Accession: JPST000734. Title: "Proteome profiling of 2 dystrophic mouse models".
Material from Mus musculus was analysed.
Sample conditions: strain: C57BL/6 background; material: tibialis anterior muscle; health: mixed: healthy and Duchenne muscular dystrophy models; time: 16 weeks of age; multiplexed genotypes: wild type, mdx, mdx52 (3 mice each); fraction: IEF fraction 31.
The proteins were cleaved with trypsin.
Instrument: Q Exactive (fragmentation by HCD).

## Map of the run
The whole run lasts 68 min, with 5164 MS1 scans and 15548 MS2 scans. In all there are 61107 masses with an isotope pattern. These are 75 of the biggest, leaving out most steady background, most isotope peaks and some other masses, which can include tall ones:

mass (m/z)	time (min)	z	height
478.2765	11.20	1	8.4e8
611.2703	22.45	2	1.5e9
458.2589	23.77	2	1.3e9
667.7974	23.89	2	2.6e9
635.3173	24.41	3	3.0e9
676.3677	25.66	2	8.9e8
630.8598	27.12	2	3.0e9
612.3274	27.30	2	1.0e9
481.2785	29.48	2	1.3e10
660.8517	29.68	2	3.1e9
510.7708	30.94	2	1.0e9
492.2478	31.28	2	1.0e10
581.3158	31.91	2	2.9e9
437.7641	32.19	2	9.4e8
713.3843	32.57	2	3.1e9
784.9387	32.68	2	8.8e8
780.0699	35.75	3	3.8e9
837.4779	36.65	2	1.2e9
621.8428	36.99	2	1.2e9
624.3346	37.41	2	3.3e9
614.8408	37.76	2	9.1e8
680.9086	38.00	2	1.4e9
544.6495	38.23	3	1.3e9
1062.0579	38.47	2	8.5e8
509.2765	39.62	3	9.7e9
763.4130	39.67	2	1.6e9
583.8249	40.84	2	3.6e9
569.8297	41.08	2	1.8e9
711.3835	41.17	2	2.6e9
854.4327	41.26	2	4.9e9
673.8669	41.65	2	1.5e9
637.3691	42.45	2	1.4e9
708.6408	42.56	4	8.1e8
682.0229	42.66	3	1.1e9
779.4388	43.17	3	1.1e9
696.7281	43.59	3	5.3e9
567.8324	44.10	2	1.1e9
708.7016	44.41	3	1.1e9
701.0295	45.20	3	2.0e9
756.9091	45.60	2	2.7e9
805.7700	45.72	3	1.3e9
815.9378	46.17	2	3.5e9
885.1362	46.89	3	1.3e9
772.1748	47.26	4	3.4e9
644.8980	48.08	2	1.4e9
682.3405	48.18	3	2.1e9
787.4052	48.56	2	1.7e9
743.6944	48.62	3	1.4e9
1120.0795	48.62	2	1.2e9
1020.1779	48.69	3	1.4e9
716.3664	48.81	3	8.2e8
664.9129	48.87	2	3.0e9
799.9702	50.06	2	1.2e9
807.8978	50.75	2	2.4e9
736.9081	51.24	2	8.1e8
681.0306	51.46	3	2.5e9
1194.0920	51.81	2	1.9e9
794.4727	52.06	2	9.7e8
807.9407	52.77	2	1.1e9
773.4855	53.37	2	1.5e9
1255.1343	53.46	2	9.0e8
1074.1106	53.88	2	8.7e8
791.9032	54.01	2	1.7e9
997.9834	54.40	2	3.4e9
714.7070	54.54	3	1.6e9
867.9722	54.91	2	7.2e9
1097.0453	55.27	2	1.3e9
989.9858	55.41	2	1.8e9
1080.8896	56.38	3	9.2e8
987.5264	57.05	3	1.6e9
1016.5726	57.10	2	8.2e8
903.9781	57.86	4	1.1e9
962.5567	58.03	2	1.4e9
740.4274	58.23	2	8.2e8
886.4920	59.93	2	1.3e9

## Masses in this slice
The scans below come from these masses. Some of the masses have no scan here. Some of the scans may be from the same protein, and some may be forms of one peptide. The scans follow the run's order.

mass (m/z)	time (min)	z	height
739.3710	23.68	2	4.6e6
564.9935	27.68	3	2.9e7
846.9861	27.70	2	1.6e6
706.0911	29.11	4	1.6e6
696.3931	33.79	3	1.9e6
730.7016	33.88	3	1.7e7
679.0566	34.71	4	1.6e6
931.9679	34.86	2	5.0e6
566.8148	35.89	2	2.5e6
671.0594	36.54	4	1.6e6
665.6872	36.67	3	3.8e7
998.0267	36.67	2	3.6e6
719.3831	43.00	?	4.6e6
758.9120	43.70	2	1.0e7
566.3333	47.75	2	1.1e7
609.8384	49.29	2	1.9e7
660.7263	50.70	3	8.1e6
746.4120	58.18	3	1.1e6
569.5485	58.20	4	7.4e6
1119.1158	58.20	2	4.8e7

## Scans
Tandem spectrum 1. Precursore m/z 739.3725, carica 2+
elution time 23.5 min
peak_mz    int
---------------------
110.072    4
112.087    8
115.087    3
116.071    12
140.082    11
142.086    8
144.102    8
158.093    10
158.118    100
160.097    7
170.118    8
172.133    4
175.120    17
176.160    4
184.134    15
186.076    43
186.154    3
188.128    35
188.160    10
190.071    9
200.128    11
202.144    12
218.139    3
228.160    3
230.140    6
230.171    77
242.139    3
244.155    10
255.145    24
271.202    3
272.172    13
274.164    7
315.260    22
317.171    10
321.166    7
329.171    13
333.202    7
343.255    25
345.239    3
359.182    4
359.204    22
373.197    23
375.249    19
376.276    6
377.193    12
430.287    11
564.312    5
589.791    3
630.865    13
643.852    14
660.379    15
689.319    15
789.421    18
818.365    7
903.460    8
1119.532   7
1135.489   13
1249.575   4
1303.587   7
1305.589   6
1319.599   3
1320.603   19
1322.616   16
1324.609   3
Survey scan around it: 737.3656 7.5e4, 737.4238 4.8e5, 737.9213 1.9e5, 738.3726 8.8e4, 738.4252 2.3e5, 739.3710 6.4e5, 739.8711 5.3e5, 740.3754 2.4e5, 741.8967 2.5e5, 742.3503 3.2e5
Putative peptide: [TMT6plex]-LSTEENSESPR
Confidence: 99%
Protein: ADP-ribosylhydrolase like 1 (Adprhl1, A0A0N4SVK8)
Peak assignments: 175.120 -> y1 +R, 272.172 -> y2 +P, 359.204 -> y3 +S, 689.319 -> y6 +NSE, 818.365 -> y7 +E, 1135.489 -> y10 +STE, 343.255 -> b1 +[TMT6plex]-L, 430.287 -> b2 +S, 660.379 -> b4 +TE, 789.421 -> b5 +E, 903.460 -> b6 +N, 1119.532 -> b8 +SE, 158.093 -> y1-NH3, 255.145 -> y2-NH3, 315.260 -> a1, 112.087 -> immonium R-NH3, 230.171 -> cleaved tag

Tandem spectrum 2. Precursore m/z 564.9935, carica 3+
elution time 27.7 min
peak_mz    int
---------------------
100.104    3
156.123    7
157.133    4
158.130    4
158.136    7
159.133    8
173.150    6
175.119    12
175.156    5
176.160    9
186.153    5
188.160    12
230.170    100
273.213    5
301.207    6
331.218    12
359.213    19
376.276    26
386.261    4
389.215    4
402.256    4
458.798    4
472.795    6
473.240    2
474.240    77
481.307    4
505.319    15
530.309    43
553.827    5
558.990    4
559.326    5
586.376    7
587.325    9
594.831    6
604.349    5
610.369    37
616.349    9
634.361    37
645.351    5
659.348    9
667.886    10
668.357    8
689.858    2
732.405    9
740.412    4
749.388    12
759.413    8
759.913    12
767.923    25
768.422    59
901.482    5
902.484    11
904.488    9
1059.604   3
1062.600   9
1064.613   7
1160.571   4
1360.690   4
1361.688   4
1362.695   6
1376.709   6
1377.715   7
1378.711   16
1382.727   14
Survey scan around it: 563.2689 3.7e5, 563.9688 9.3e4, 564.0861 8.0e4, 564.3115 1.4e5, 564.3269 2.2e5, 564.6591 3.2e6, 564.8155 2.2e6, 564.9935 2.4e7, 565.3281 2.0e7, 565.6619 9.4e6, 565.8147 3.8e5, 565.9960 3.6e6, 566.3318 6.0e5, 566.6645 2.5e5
Putative peptide: [TMT6plex]-EDIK[TMT6plex]DEEK[TMT6plex]
Confidence: 99%
Protein: Complement C5 (C5, P06684)
Peak assignments: 376.276 -> y1 +K[TMT6plex], 505.319 -> y2 +E, 634.361 -> y3 +E, 749.388 -> y4 +D, 553.827 -> y5++ +K[TMT6plex], 610.369 -> y6++ +I, 667.886 -> y7++ +D, 359.213 -> b1 +[TMT6plex]-E, 474.240 -> b2 +D, 587.325 -> b3 +I, 472.795 -> b4++ +K[TMT6plex], 1059.604 -> b5 +D, 530.309 -> b5++, 594.831 -> b6++ +E, 659.348 -> b7++ +E, 616.349 -> y3-H2O, 331.218 -> a1, 558.990 -> precursor-H2O+++, 586.376 -> internal DIK[TMT6plex], 230.170 -> cleaved tag, 559.326 -> precursor-H2O+++ isotope

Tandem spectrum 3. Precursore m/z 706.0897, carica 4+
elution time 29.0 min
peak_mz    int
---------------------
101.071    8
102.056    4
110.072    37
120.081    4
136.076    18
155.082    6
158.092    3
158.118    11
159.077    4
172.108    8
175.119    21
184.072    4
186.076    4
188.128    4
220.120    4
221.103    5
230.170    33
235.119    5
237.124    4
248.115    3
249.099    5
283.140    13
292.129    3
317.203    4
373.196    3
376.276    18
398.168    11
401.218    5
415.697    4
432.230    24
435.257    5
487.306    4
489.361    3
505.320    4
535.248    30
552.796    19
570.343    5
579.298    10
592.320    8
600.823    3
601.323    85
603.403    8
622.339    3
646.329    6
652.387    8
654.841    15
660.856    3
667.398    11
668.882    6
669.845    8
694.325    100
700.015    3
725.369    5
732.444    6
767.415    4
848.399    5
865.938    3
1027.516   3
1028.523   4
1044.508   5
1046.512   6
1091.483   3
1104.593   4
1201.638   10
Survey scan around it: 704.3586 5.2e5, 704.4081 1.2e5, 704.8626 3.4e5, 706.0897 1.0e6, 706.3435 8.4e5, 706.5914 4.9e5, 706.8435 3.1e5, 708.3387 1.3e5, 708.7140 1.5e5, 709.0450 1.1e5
Putative peptide: [TMT6plex]-SDFDPGQDTYQHPPK[TMT6plex]DSSGQ[Deamidated]R
Confidence: 95%
Protein: Aconitate hydratase, mitochondrial (Aco2, Q99KI0)
Peak assignments: 175.119 -> y1 +R, 535.248 -> y5, 1104.593 -> y8 +PK[TMT6plex]D, 552.796 -> y8++, 1201.638 -> y9 +P, 601.323 -> y9++, 401.218 -> y9+++, 865.938 -> y13++, 317.203 -> b1 +[TMT6plex]-S, 432.230 -> b2 +D, 579.298 -> b3 +F, 694.325 -> b4 +D, 848.399 -> b6 +PG, 1091.483 -> b8 +QD, 158.092 -> y1-NH3, 592.320 -> y9-H2O++, 725.369 -> y11-NH3++, 155.082 -> internal PG, 235.119 -> internal HP, 283.140 -> internal PGQ, 292.129 -> internal YQ, 398.168 -> internal DPGQ, 570.343 -> internal PK[TMT6plex]D, 667.398 -> internal PPK[TMT6plex]D, 101.071 -> immonium Q, 110.072 -> immonium H, 120.081 -> immonium F, 136.076 -> immonium Y, 230.170 -> cleaved tag

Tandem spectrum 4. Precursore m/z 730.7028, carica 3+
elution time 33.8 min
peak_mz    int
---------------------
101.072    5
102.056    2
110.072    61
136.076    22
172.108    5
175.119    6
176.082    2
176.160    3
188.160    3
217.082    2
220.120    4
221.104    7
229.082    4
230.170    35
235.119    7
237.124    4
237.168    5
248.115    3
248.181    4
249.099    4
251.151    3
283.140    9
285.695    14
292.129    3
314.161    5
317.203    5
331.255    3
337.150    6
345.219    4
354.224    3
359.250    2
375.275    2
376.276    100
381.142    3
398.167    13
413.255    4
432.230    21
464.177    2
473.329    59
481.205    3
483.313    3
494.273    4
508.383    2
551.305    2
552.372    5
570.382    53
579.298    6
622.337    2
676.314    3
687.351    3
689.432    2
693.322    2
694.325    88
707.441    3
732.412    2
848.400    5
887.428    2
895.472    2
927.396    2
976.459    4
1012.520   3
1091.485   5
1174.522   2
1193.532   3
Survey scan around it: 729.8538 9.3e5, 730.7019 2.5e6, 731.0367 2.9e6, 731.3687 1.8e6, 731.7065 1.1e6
Compared with scan 3, the neutral mass is about 631.24 Da lighter. The peaks in common include that scan's b1, b2, b3, b4, b6 and b8. Moved by the same mass, divided by the ion's charge: that scan's y8++ to 237.168 (y2++ here), y9 to 570.382 (y3 here), y9++ to 285.695 (y3++ here).
Putative peptide: [TMT6plex]-SDFDPGQDTYQHPPK[TMT6plex]
Confidence: 99%
Protein: Aconitate hydratase, mitochondrial (Aco2, Q99KI0)
Peak assignments: 376.276 -> y1 +K[TMT6plex], 473.329 -> y2 +P, 237.168 -> y2++, 570.382 -> y3 +P, 285.695 -> y3++, 707.441 -> y4 +H, 354.224 -> y4++, 317.203 -> b1 +[TMT6plex]-S, 432.230 -> b2 +D, 579.298 -> b3 +F, 694.325 -> b4 +D, 848.400 -> b6 +PG, 976.459 -> b7 +Q, 1091.485 -> b8 +D, 359.250 -> y1-NH3, 552.372 -> y3-H2O, 689.432 -> y4-H2O, 676.314 -> b4-H2O, 1174.522 -> b9-H2O, 551.305 -> a3, 217.082 -> internal DT, 235.119 -> internal HP, 283.140 -> internal PGQ, 292.129 -> internal YQ, 398.167 -> internal DPGQ, 101.072 -> immonium Q, 110.072 -> immonium H, 136.076 -> immonium Y, 230.170 -> cleaved tag

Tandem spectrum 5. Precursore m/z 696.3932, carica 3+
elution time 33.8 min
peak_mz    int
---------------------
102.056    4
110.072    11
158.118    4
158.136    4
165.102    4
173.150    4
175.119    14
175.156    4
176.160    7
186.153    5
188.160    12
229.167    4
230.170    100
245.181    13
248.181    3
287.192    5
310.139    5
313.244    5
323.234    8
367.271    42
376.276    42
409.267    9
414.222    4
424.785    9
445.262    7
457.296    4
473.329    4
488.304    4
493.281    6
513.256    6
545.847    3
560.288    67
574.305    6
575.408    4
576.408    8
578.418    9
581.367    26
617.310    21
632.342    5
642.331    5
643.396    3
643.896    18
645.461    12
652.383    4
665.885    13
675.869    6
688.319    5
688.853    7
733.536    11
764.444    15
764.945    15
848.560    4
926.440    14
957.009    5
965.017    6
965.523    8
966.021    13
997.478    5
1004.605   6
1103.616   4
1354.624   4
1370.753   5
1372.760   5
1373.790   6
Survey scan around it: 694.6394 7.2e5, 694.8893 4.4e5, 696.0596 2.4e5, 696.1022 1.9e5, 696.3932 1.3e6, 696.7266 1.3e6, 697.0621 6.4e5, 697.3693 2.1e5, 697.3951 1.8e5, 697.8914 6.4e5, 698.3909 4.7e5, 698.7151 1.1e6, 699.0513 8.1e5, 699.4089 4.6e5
Putative peptide: [TMT6plex]-GGTDGPPDALEDK[TMT6plex]K[TMT6plex]
Confidence: 99%
Protein: Cardiac-enriched FHL2-interacting protein (CEFIP, D3Z1D3)
Peak assignments: 376.276 -> y1 +K[TMT6plex], 733.536 -> y2 +K[TMT6plex], 367.271 -> y2++, 848.560 -> y3 +D, 424.785 -> y3++, 545.847 -> y5++ +LE, 581.367 -> y6++ +A, 764.444 -> y10++, 287.192 -> b1 +[TMT6plex]-G, 445.262 -> b3 +GT, 560.288 -> b4 +D, 617.310 -> b5 +G, 926.440 -> b8 +PPD, 997.478 -> b9 +A, 1354.624 -> b12 +LED, 310.139 -> internal PPD, 102.056 -> immonium E, 230.170 -> cleaved tag, 764.945 -> y10++ isotope

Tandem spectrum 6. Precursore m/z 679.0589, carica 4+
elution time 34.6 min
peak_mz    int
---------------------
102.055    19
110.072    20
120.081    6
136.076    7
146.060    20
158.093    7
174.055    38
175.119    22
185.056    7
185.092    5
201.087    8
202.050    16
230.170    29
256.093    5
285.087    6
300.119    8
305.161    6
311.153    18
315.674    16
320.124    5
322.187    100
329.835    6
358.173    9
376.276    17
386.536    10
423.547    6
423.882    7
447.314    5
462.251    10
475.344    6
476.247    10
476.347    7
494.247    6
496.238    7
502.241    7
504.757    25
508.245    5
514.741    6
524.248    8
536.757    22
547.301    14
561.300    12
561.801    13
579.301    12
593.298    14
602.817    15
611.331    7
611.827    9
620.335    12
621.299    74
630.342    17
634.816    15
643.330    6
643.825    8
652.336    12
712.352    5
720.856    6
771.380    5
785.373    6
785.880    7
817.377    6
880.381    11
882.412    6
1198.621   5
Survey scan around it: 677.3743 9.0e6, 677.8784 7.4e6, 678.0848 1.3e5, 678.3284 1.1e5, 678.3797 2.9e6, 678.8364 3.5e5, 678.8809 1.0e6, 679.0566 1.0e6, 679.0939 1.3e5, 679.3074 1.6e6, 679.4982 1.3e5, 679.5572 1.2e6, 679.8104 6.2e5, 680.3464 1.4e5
Putative peptide: [TMT6plex]-REDM[Oxidation]THGLTW[Dioxidation]EAEGSDPSDFR
Confidence: 85%
Protein: Cardiac-enriched FHL2-interacting protein (CEFIP, D3Z1D3)
Peak assignments: 175.119 -> y1 +R, 322.187 -> y2 +F, 524.248 -> y4 +SD, 621.299 -> y5 +P, 311.153 -> y5++, 880.381 -> y8 +GSD, 630.342 -> b3 +[TMT6plex]-RED, 315.674 -> b3++, 508.245 -> b6++ +M[Oxidation]TH, 536.757 -> b7++ +G, 358.173 -> b7+++, 593.298 -> b8++ +L, 643.825 -> b9++ +T, 502.241 -> b10+++ +W[Dioxidation], 817.377 -> b11++ +E, 158.093 -> y1-NH3, 305.161 -> y2-NH3, 634.816 -> b9-H2O++, 185.092 -> internal PS, 201.087 -> internal EA, 300.119 -> internal SDP, 320.124 -> internal TW[Dioxidation], 102.055 -> immonium E, 110.072 -> immonium H, 120.081 -> immonium F, 230.170 -> cleaved tag

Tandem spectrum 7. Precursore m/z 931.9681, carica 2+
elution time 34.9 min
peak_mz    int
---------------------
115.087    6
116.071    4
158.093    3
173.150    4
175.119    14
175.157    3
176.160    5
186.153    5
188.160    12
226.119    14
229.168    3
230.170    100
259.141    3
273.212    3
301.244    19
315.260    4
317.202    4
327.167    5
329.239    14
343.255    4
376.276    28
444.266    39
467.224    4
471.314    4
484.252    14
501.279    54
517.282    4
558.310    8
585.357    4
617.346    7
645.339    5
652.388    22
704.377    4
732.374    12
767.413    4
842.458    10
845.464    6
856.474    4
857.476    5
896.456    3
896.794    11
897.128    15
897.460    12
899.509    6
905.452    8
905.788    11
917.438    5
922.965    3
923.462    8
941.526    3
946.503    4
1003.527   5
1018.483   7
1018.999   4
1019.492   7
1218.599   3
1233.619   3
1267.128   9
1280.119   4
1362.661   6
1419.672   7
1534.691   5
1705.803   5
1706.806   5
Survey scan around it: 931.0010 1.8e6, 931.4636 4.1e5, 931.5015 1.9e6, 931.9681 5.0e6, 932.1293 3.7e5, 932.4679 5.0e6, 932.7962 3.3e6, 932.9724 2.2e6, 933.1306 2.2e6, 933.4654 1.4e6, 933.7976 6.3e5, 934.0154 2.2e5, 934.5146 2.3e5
Putative peptide: [TMT6plex]-VDNSSLTGE[Methyl]SEPQTR
Confidence: 80%
Also possible: [TMT6plex]-VDNSSLTGESE[Methyl]PQTR (prob. 10%)
These differ only in where the modification sits.
Protein: Sodium/potassium-transporting ATPase subunit alpha-2 (Atp1a2, Q6PIE5) (or a close relative)
Peak assignments, assuming the first: 175.119 -> y1 +R, 501.279 -> y4 +PQT, 917.438 -> y8, 1018.483 -> y9 +T, 1218.599 -> y11 +SL, 1419.672 -> y13 +NS, 1534.691 -> y14 +D, 329.239 -> b1 +[TMT6plex]-V, 444.266 -> b2 +D, 558.310 -> b3 +N, 645.339 -> b4 +S, 732.374 -> b5 +S, 845.464 -> b6 +L, 946.503 -> b7 +T, 1003.527 -> b8 +G, 1233.619 -> b10 +E[Methyl]S, 1362.661 -> b11 +E, 158.093 -> y1-NH3, 259.141 -> y2-NH3, 484.252 -> y4-NH3, 301.244 -> a1, 617.346 -> a4, 704.377 -> a5, 922.965 -> precursor-H2O++, 923.462 -> precursor-NH3++, 327.167 -> internal PQT, 230.170 -> cleaved tag, 1019.492 -> y9 isotope

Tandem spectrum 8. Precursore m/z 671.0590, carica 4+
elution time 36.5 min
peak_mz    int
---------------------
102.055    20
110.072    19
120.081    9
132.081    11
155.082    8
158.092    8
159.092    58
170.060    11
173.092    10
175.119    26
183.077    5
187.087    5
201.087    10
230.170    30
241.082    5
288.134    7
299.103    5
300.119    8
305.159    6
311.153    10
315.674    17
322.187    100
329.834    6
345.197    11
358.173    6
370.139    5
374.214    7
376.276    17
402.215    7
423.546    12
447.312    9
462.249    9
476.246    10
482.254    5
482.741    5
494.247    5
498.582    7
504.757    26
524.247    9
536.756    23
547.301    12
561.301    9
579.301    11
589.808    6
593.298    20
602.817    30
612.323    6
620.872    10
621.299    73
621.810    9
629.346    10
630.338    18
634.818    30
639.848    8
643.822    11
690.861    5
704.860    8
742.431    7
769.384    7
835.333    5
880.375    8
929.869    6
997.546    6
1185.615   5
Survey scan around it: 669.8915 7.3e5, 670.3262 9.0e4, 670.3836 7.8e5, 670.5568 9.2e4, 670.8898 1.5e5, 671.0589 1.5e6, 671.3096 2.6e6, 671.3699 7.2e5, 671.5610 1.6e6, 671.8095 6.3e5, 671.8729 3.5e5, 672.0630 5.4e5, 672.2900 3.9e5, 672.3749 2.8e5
Compared with scan 6, this peptide measures about 32.00 Da lighter. The peaks in common include scan 6's b8++, b9++, y1, y2, y4, y5, y5++ and y8.
Putative peptide: [TMT6plex]-REDM[Oxidation]THGLTWEAEGSDPSDFR
Confidence: 90%
Protein: Cardiac-enriched FHL2-interacting protein (CEFIP, D3Z1D3)
Peak assignments: 175.119 -> y1 +R, 322.187 -> y2 +F, 524.247 -> y4 +SD, 621.299 -> y5 +P, 311.153 -> y5++, 880.375 -> y8 +GSD, 630.338 -> b3 +[TMT6plex]-RED, 315.674 -> b3++, 536.756 -> b7++, 358.173 -> b7+++, 593.298 -> b8++ +L, 643.822 -> b9++ +T, 158.092 -> y1-NH3, 305.159 -> y2-NH3, 634.818 -> b9-H2O++, 173.092 -> internal EA-CO, 183.077 -> internal EA-H2O, 201.087 -> internal EA, 288.134 -> internal TW, 300.119 -> internal SDP, 102.055 -> immonium E, 110.072 -> immonium H, 120.081 -> immonium F, 159.092 -> immonium W, 230.170 -> cleaved tag
Probable second peptide in the scan: [TMT6plex]-DLGNLPEAQR [z=2] - 374.214 -> y3, 629.346 -> b4, 742.431 -> b5, 997.546 -> y9

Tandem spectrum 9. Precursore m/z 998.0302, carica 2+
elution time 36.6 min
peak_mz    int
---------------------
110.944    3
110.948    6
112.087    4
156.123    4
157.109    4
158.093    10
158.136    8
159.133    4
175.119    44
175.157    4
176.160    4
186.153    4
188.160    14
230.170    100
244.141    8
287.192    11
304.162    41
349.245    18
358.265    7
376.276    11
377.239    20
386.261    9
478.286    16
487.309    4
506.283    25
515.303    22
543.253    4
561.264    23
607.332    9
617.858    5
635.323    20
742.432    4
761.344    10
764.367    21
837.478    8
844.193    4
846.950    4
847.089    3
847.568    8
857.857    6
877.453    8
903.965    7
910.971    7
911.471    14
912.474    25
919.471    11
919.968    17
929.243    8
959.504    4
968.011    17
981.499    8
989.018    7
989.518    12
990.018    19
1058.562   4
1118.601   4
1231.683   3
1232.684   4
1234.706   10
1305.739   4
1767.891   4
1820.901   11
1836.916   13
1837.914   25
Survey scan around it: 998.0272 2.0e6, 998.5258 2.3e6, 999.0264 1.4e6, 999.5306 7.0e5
Putative peptide: [TMT6plex]-FEEEIK[TMT6plex]AEQEER
Confidence: 99%
Protein: EF-hand domain-containing protein D2 (Efhd2, Q9D8Y0)
Peak assignments: 175.119 -> y1 +R, 304.162 -> y2 +E, 561.264 -> y4 +QE, 761.344 -> y6 +AE, 1118.601 -> y7 +K[TMT6plex], 1231.683 -> y8 +I, 377.239 -> b1 +[TMT6plex]-F, 506.283 -> b2 +E, 635.323 -> b3 +E, 764.367 -> b4 +E, 877.453 -> b5 +I, 1234.706 -> b6 +K[TMT6plex], 617.858 -> b6++, 1305.739 -> b7 +A, 910.971 -> b11++, 157.109 -> y1-H2O, 158.093 -> y1-NH3, 543.253 -> y4-H2O, 349.245 -> a1, 478.286 -> a2, 607.332 -> a3, 989.018 -> precursor-H2O++, 989.518 -> precursor-NH3++, 112.087 -> immonium R-NH3, 230.170 -> cleaved tag, 911.471 -> b11++ isotope, 990.018 -> precursor-NH3++ isotope, 1232.684 -> y8 isotope

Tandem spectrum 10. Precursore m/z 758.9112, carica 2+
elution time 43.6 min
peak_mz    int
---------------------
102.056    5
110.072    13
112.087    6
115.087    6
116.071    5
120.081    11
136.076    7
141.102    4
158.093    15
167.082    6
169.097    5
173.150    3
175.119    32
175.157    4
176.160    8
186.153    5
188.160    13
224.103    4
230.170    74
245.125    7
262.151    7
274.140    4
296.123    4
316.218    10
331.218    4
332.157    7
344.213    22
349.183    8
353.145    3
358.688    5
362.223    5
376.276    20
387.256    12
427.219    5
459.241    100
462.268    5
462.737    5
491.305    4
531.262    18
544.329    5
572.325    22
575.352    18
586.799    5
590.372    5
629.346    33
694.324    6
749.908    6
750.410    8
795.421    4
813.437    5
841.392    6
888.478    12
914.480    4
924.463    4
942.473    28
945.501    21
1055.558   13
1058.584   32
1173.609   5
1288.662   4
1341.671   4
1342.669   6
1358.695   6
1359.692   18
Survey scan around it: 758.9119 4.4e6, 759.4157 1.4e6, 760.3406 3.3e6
Putative peptide: [TMT6plex]-NDLGPSELISSR
Confidence: 99%
Protein: Immunoglobulin-like and fibronectin type III domain-containing protein 1 (Igfn1, Q3KNY0)
Peak assignments: 175.119 -> y1 +R, 262.151 -> y2 +S, 349.183 -> y3 +S, 462.268 -> y4 +I, 575.352 -> y5 +L, 888.478 -> y8 +PSE, 945.501 -> y9 +G, 1058.584 -> y10 +L, 1173.609 -> y11 +D, 344.213 -> b1 +[TMT6plex]-N, 459.241 -> b2 +D, 572.325 -> b3 +L, 629.346 -> b4 +G, 813.437 -> b6 +PS, 942.473 -> b7 +E, 1055.558 -> b8 +L, 158.093 -> y1-NH3, 245.125 -> y2-NH3, 332.157 -> y3-NH3, 795.421 -> b6-H2O, 924.463 -> b7-H2O, 316.218 -> a1, 544.329 -> a3, 914.480 -> a7, 749.908 -> precursor-H2O++, 427.219 -> internal PSEL, 102.056 -> immonium E, 112.087 -> immonium R-NH3, 230.170 -> cleaved tag, 750.410 -> precursor-H2O++ isotope

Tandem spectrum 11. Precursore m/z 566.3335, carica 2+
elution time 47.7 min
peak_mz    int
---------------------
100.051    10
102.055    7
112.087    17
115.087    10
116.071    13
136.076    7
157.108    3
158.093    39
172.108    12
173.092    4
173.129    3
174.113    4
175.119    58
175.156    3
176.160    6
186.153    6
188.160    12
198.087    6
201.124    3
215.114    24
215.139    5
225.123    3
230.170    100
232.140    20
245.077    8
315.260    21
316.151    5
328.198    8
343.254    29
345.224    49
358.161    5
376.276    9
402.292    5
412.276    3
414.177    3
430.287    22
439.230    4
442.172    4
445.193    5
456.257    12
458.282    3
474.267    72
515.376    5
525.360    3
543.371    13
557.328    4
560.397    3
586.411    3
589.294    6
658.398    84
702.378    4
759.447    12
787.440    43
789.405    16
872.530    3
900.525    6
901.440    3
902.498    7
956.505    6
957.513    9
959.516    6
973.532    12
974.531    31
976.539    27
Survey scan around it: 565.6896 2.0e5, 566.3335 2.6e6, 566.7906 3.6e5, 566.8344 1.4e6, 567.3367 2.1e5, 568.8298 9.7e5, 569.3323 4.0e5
Putative peptide: [TMT6plex]-LSLDELGR
Confidence: 99%
Protein: Sodium/potassium-transporting ATPase subunit alpha-2 (Atp1a2, Q6PIE5)
Peak assignments: 175.119 -> y1 +R, 232.140 -> y2 +G, 345.224 -> y3 +L, 474.267 -> y4 +E, 589.294 -> y5 +D, 702.378 -> y6 +L, 789.405 -> y7 +S, 343.254 -> b1 +[TMT6plex]-L, 430.287 -> b2 +S, 543.371 -> b3 +L, 658.398 -> b4 +D, 787.440 -> b5 +E, 900.525 -> b6 +L, 157.108 -> y1-H2O, 158.093 -> y1-NH3, 215.114 -> y2-NH3, 328.198 -> y3-NH3, 456.257 -> y4-H2O, 412.276 -> b2-H2O, 525.360 -> b3-H2O, 315.260 -> a1, 402.292 -> a2, 515.376 -> a3, 759.447 -> a5, 872.530 -> a6, 557.328 -> precursor-H2O++, 173.129 -> internal SL-CO, 201.124 -> internal SL, 245.077 -> internal DE, 316.151 -> internal SLD, 358.161 -> internal LDE, 445.193 -> internal SLDE, 102.055 -> immonium E, 112.087 -> immonium R-NH3, 230.170 -> cleaved tag

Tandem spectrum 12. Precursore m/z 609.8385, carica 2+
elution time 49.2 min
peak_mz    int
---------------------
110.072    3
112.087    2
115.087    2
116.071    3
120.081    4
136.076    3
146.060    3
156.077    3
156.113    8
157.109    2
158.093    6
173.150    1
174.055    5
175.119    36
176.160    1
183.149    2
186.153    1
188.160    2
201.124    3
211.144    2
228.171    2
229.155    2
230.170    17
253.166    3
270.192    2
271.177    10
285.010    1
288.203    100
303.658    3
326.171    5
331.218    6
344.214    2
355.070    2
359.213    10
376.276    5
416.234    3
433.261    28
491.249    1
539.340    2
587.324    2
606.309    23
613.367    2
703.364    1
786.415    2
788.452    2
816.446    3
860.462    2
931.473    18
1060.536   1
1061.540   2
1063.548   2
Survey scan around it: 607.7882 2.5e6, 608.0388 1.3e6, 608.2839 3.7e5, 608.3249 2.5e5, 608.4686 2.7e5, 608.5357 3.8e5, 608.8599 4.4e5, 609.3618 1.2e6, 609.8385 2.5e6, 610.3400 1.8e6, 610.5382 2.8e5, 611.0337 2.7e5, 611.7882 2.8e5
Putative peptide: [TMT6plex]-EGW[Trp->Kynurenin]PLDIR
Confidence: 90%
Protein: Aconitate hydratase, mitochondrial (Aco2, Q99KI0)
Peak assignments: 175.119 -> y1 +R, 288.203 -> y2 +I, 613.367 -> y5 +PLD, 860.462 -> y7 +GW[Trp->Kynurenin], 359.213 -> b1 +[TMT6plex]-E, 416.234 -> b2 +G, 606.309 -> b3 +W[Trp->Kynurenin], 703.364 -> b4 +P, 816.446 -> b5 +L, 931.473 -> b6 +D, 157.109 -> y1-H2O, 158.093 -> y1-NH3, 270.192 -> y2-H2O, 271.177 -> y2-NH3, 786.415 -> y6-NH3, 331.218 -> a1, 788.452 -> a5, 183.149 -> internal PL-CO, 211.144 -> internal PL, 326.171 -> internal PLD, 112.087 -> immonium R-NH3, 230.170 -> cleaved tag

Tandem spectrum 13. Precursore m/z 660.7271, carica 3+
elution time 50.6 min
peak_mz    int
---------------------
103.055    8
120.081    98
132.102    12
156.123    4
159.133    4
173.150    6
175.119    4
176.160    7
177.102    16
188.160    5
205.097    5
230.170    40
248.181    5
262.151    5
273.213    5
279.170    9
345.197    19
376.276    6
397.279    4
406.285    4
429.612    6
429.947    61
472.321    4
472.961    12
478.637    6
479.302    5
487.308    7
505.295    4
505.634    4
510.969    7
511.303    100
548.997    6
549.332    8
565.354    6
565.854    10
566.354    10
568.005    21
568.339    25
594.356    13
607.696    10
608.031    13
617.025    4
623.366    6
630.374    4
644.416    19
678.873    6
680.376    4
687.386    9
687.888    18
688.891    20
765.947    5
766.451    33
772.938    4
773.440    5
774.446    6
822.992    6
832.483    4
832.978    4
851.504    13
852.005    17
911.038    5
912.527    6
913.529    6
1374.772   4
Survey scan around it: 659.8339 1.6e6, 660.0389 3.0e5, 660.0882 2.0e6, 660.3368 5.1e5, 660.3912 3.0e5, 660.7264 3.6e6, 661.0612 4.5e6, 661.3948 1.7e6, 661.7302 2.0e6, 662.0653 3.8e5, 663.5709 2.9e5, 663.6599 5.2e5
Putative peptide: [TMT6plex]-DK[TMT6plex]LK[TMT6plex]DEDLGFL
Confidence: 99%
Protein: Complement C2 (Gm20547, B8JJN0)
Peak assignments: 132.102 -> y1 +L, 279.170 -> y2 +F, 345.197 -> b1 +[TMT6plex]-D, 644.416 -> b5++, 766.451 -> b7++ +ED, 822.992 -> b8++ +L, 851.504 -> b9++ +G, 120.081 -> immonium F, 230.170 -> cleaved tag, 852.005 -> b9++ isotope

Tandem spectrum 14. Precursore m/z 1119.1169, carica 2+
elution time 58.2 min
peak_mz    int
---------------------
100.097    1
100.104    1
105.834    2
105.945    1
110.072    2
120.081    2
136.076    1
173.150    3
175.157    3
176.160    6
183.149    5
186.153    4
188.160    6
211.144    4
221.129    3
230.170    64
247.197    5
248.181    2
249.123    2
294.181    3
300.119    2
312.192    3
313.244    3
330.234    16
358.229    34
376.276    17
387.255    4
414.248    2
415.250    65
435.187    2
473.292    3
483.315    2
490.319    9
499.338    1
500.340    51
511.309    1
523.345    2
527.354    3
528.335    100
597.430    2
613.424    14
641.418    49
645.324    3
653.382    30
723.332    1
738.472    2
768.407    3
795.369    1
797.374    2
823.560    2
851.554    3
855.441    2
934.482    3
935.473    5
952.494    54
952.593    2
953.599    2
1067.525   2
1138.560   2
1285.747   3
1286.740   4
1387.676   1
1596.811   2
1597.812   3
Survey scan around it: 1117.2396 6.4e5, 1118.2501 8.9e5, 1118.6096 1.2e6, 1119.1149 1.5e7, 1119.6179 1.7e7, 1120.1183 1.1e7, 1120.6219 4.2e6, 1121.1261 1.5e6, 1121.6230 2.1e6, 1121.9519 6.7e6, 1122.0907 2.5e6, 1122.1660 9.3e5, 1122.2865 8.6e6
Putative peptide: [TMT6plex]-QGLLPLTFADPSDYNK[TMT6plex]
Confidence: 99%
Protein: Aconitate hydratase, mitochondrial (Aco2, Q99KI0)
Peak assignments: 376.276 -> y1 +K[TMT6plex], 490.319 -> y2 +N, 653.382 -> y3 +Y, 768.407 -> y4 +D, 855.441 -> y5 +S, 952.494 -> y6 +P, 1067.525 -> y7 +D, 1138.560 -> y8 +A, 1596.811 -> y12, 358.229 -> b1 +[TMT6plex]-Q, 415.250 -> b2 +G, 528.335 -> b3 +L, 641.418 -> b4 +L, 738.472 -> b5 +P, 851.554 -> b6 +L, 1285.747 -> b10, 473.292 -> y2-NH3, 934.482 -> y6-H2O, 935.473 -> y6-NH3, 511.309 -> b3-NH3, 330.234 -> a1, 387.255 -> a2, 500.340 -> a3, 613.424 -> a4, 823.560 -> a6, 183.149 -> internal LP-CO, 211.144 -> internal LP, 221.129 -> internal TF-CO, 249.123 -> internal TF, 294.181 -> internal PLT-H2O, 300.119 -> internal DPS, 312.192 -> internal PLT, 435.187 -> internal TFAD, 645.324 -> internal PLTFAD, 120.081 -> immonium F, 136.076 -> immonium Y, 230.170 -> cleaved tag, 1286.740 -> b10 isotope, 1597.812 -> y12 isotope

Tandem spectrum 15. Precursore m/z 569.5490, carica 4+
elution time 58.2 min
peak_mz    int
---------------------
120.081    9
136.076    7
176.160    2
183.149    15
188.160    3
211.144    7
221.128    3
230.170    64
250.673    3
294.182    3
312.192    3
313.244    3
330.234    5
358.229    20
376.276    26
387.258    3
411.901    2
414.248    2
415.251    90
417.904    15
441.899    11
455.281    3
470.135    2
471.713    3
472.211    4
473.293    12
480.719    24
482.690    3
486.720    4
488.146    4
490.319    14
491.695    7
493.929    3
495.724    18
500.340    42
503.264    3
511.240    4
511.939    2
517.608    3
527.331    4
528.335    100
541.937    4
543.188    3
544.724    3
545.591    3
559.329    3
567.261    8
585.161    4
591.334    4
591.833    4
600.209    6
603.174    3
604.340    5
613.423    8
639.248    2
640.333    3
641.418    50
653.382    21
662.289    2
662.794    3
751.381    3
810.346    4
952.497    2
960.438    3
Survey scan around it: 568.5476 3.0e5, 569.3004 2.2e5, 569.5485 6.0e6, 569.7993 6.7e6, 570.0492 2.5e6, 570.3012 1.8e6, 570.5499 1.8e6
Relative to scan 14, this peptide measures about 37.95 Da heavier. The peaks in common include that scan's b1, b2, b3, b4, y1, y2 and y3.
Putative peptide: [TMT6plex]-QGLLPLTFADPSDYNK[TMT6plex] with a calcium ion in place of two protons (+37.947 Da); the site is not settled
Confidence: 90%
Protein: Aconitate hydratase, mitochondrial (Aco2, Q99KI0)
Peak assignments: 376.276 -> y1 +K[TMT6plex], 490.319 -> y2 +N, 653.382 -> y3 +Y, 495.724 -> y6++ +PSD[Cation:Ca], 662.289 -> y9++ +FAD, 358.229 -> b1 +[TMT6plex]-Q, 415.251 -> b2 +G, 528.335 -> b3 +L, 641.418 -> b4 +L, 473.293 -> y2-NH3, 486.720 -> y6-H2O++, 544.724 -> y7-NH3++, 330.234 -> a1, 387.258 -> a2, 500.340 -> a3, 613.423 -> a4, 183.149 -> internal LP-CO, 211.144 -> internal LP, 294.182 -> internal PLT-H2O, 312.192 -> internal PLT, 120.081 -> immonium F, 136.076 -> immonium Y, 230.170 -> cleaved tag, 662.794 -> y9++ isotope

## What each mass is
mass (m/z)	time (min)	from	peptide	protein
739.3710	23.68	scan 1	[TMT6plex]-LSTEENSESPR	Adprhl1
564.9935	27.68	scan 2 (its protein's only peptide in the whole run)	[TMT6plex]-EDIK[TMT6plex]DEEK[TMT6plex]	C5 (rests on one peptide)
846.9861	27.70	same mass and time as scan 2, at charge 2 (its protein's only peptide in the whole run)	[TMT6plex]-EDIK[TMT6plex]DEEK[TMT6plex]	C5 (rests on one peptide)
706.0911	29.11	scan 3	[TMT6plex]-SDFDPGQDTYQHPPK[TMT6plex]DSSGQ[Deamidated]R	Aco2
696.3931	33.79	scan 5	[TMT6plex]-GGTDGPPDALEDK[TMT6plex]K[TMT6plex]	CEFIP
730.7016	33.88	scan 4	[TMT6plex]-SDFDPGQDTYQHPPK[TMT6plex]	Aco2
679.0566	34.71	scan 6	[TMT6plex]-REDM[Oxidation]THGLTW[Dioxidation]EAEGSDPSDFR	CEFIP
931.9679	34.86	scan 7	[TMT6plex]-VDNSSLTGE[Methyl]SEPQTR (site uncertain)	Atp1a2 (or a close relative)
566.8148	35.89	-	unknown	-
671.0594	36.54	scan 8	[TMT6plex]-REDM[Oxidation]THGLTWEAEGSDPSDFR	CEFIP
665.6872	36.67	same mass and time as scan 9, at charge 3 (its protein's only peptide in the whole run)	[TMT6plex]-FEEEIK[TMT6plex]AEQEER	Efhd2 (rests on one peptide)
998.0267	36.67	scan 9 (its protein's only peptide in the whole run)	[TMT6plex]-FEEEIK[TMT6plex]AEQEER	Efhd2 (rests on one peptide)
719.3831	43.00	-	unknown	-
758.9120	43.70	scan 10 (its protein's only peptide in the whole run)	[TMT6plex]-NDLGPSELISSR	Igfn1 (rests on one peptide)
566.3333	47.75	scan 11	[TMT6plex]-LSLDELGR	Atp1a2
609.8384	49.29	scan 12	[TMT6plex]-EGW[Trp->Kynurenin]PLDIR	Aco2
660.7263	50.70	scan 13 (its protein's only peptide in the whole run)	[TMT6plex]-DK[TMT6plex]LK[TMT6plex]DEDLGFL	Complement C2 (B8JJN0) (rests on one peptide)
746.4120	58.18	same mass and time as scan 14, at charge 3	[TMT6plex]-QGLLPLTFADPSDYNK[TMT6plex]	Aco2
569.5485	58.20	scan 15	[TMT6plex]-QGLLPLTFADPSDYNK[TMT6plex] + a calcium ion in place of two protons (+37.947 Da) (site open)	Aco2
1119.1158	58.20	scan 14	[TMT6plex]-QGLLPLTFADPSDYNK[TMT6plex]	Aco2

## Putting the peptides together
- Scans 3, 4, 12, 14 and 15: 4 peptides of Aconitate hydratase, mitochondrial (Aco2, Q99KI0). These scans cover residues 371-378, 535-555 and 702-717 of its 780 residues.
- Scans 5, 6 and 8: 2 peptides of Cardiac-enriched FHL2-interacting protein (CEFIP, D3Z1D3). These scans cover residues 392-405 and 1103-1123 of its 1412 residues.
- Scans 7 and 11: 2 peptides of Sodium/potassium-transporting ATPase subunit alpha-2 (Atp1a2, Q6PIE5). These scans cover residues 44-51 and 211-225 of its 1020 residues. 1 of the peptides could also come from a close relative.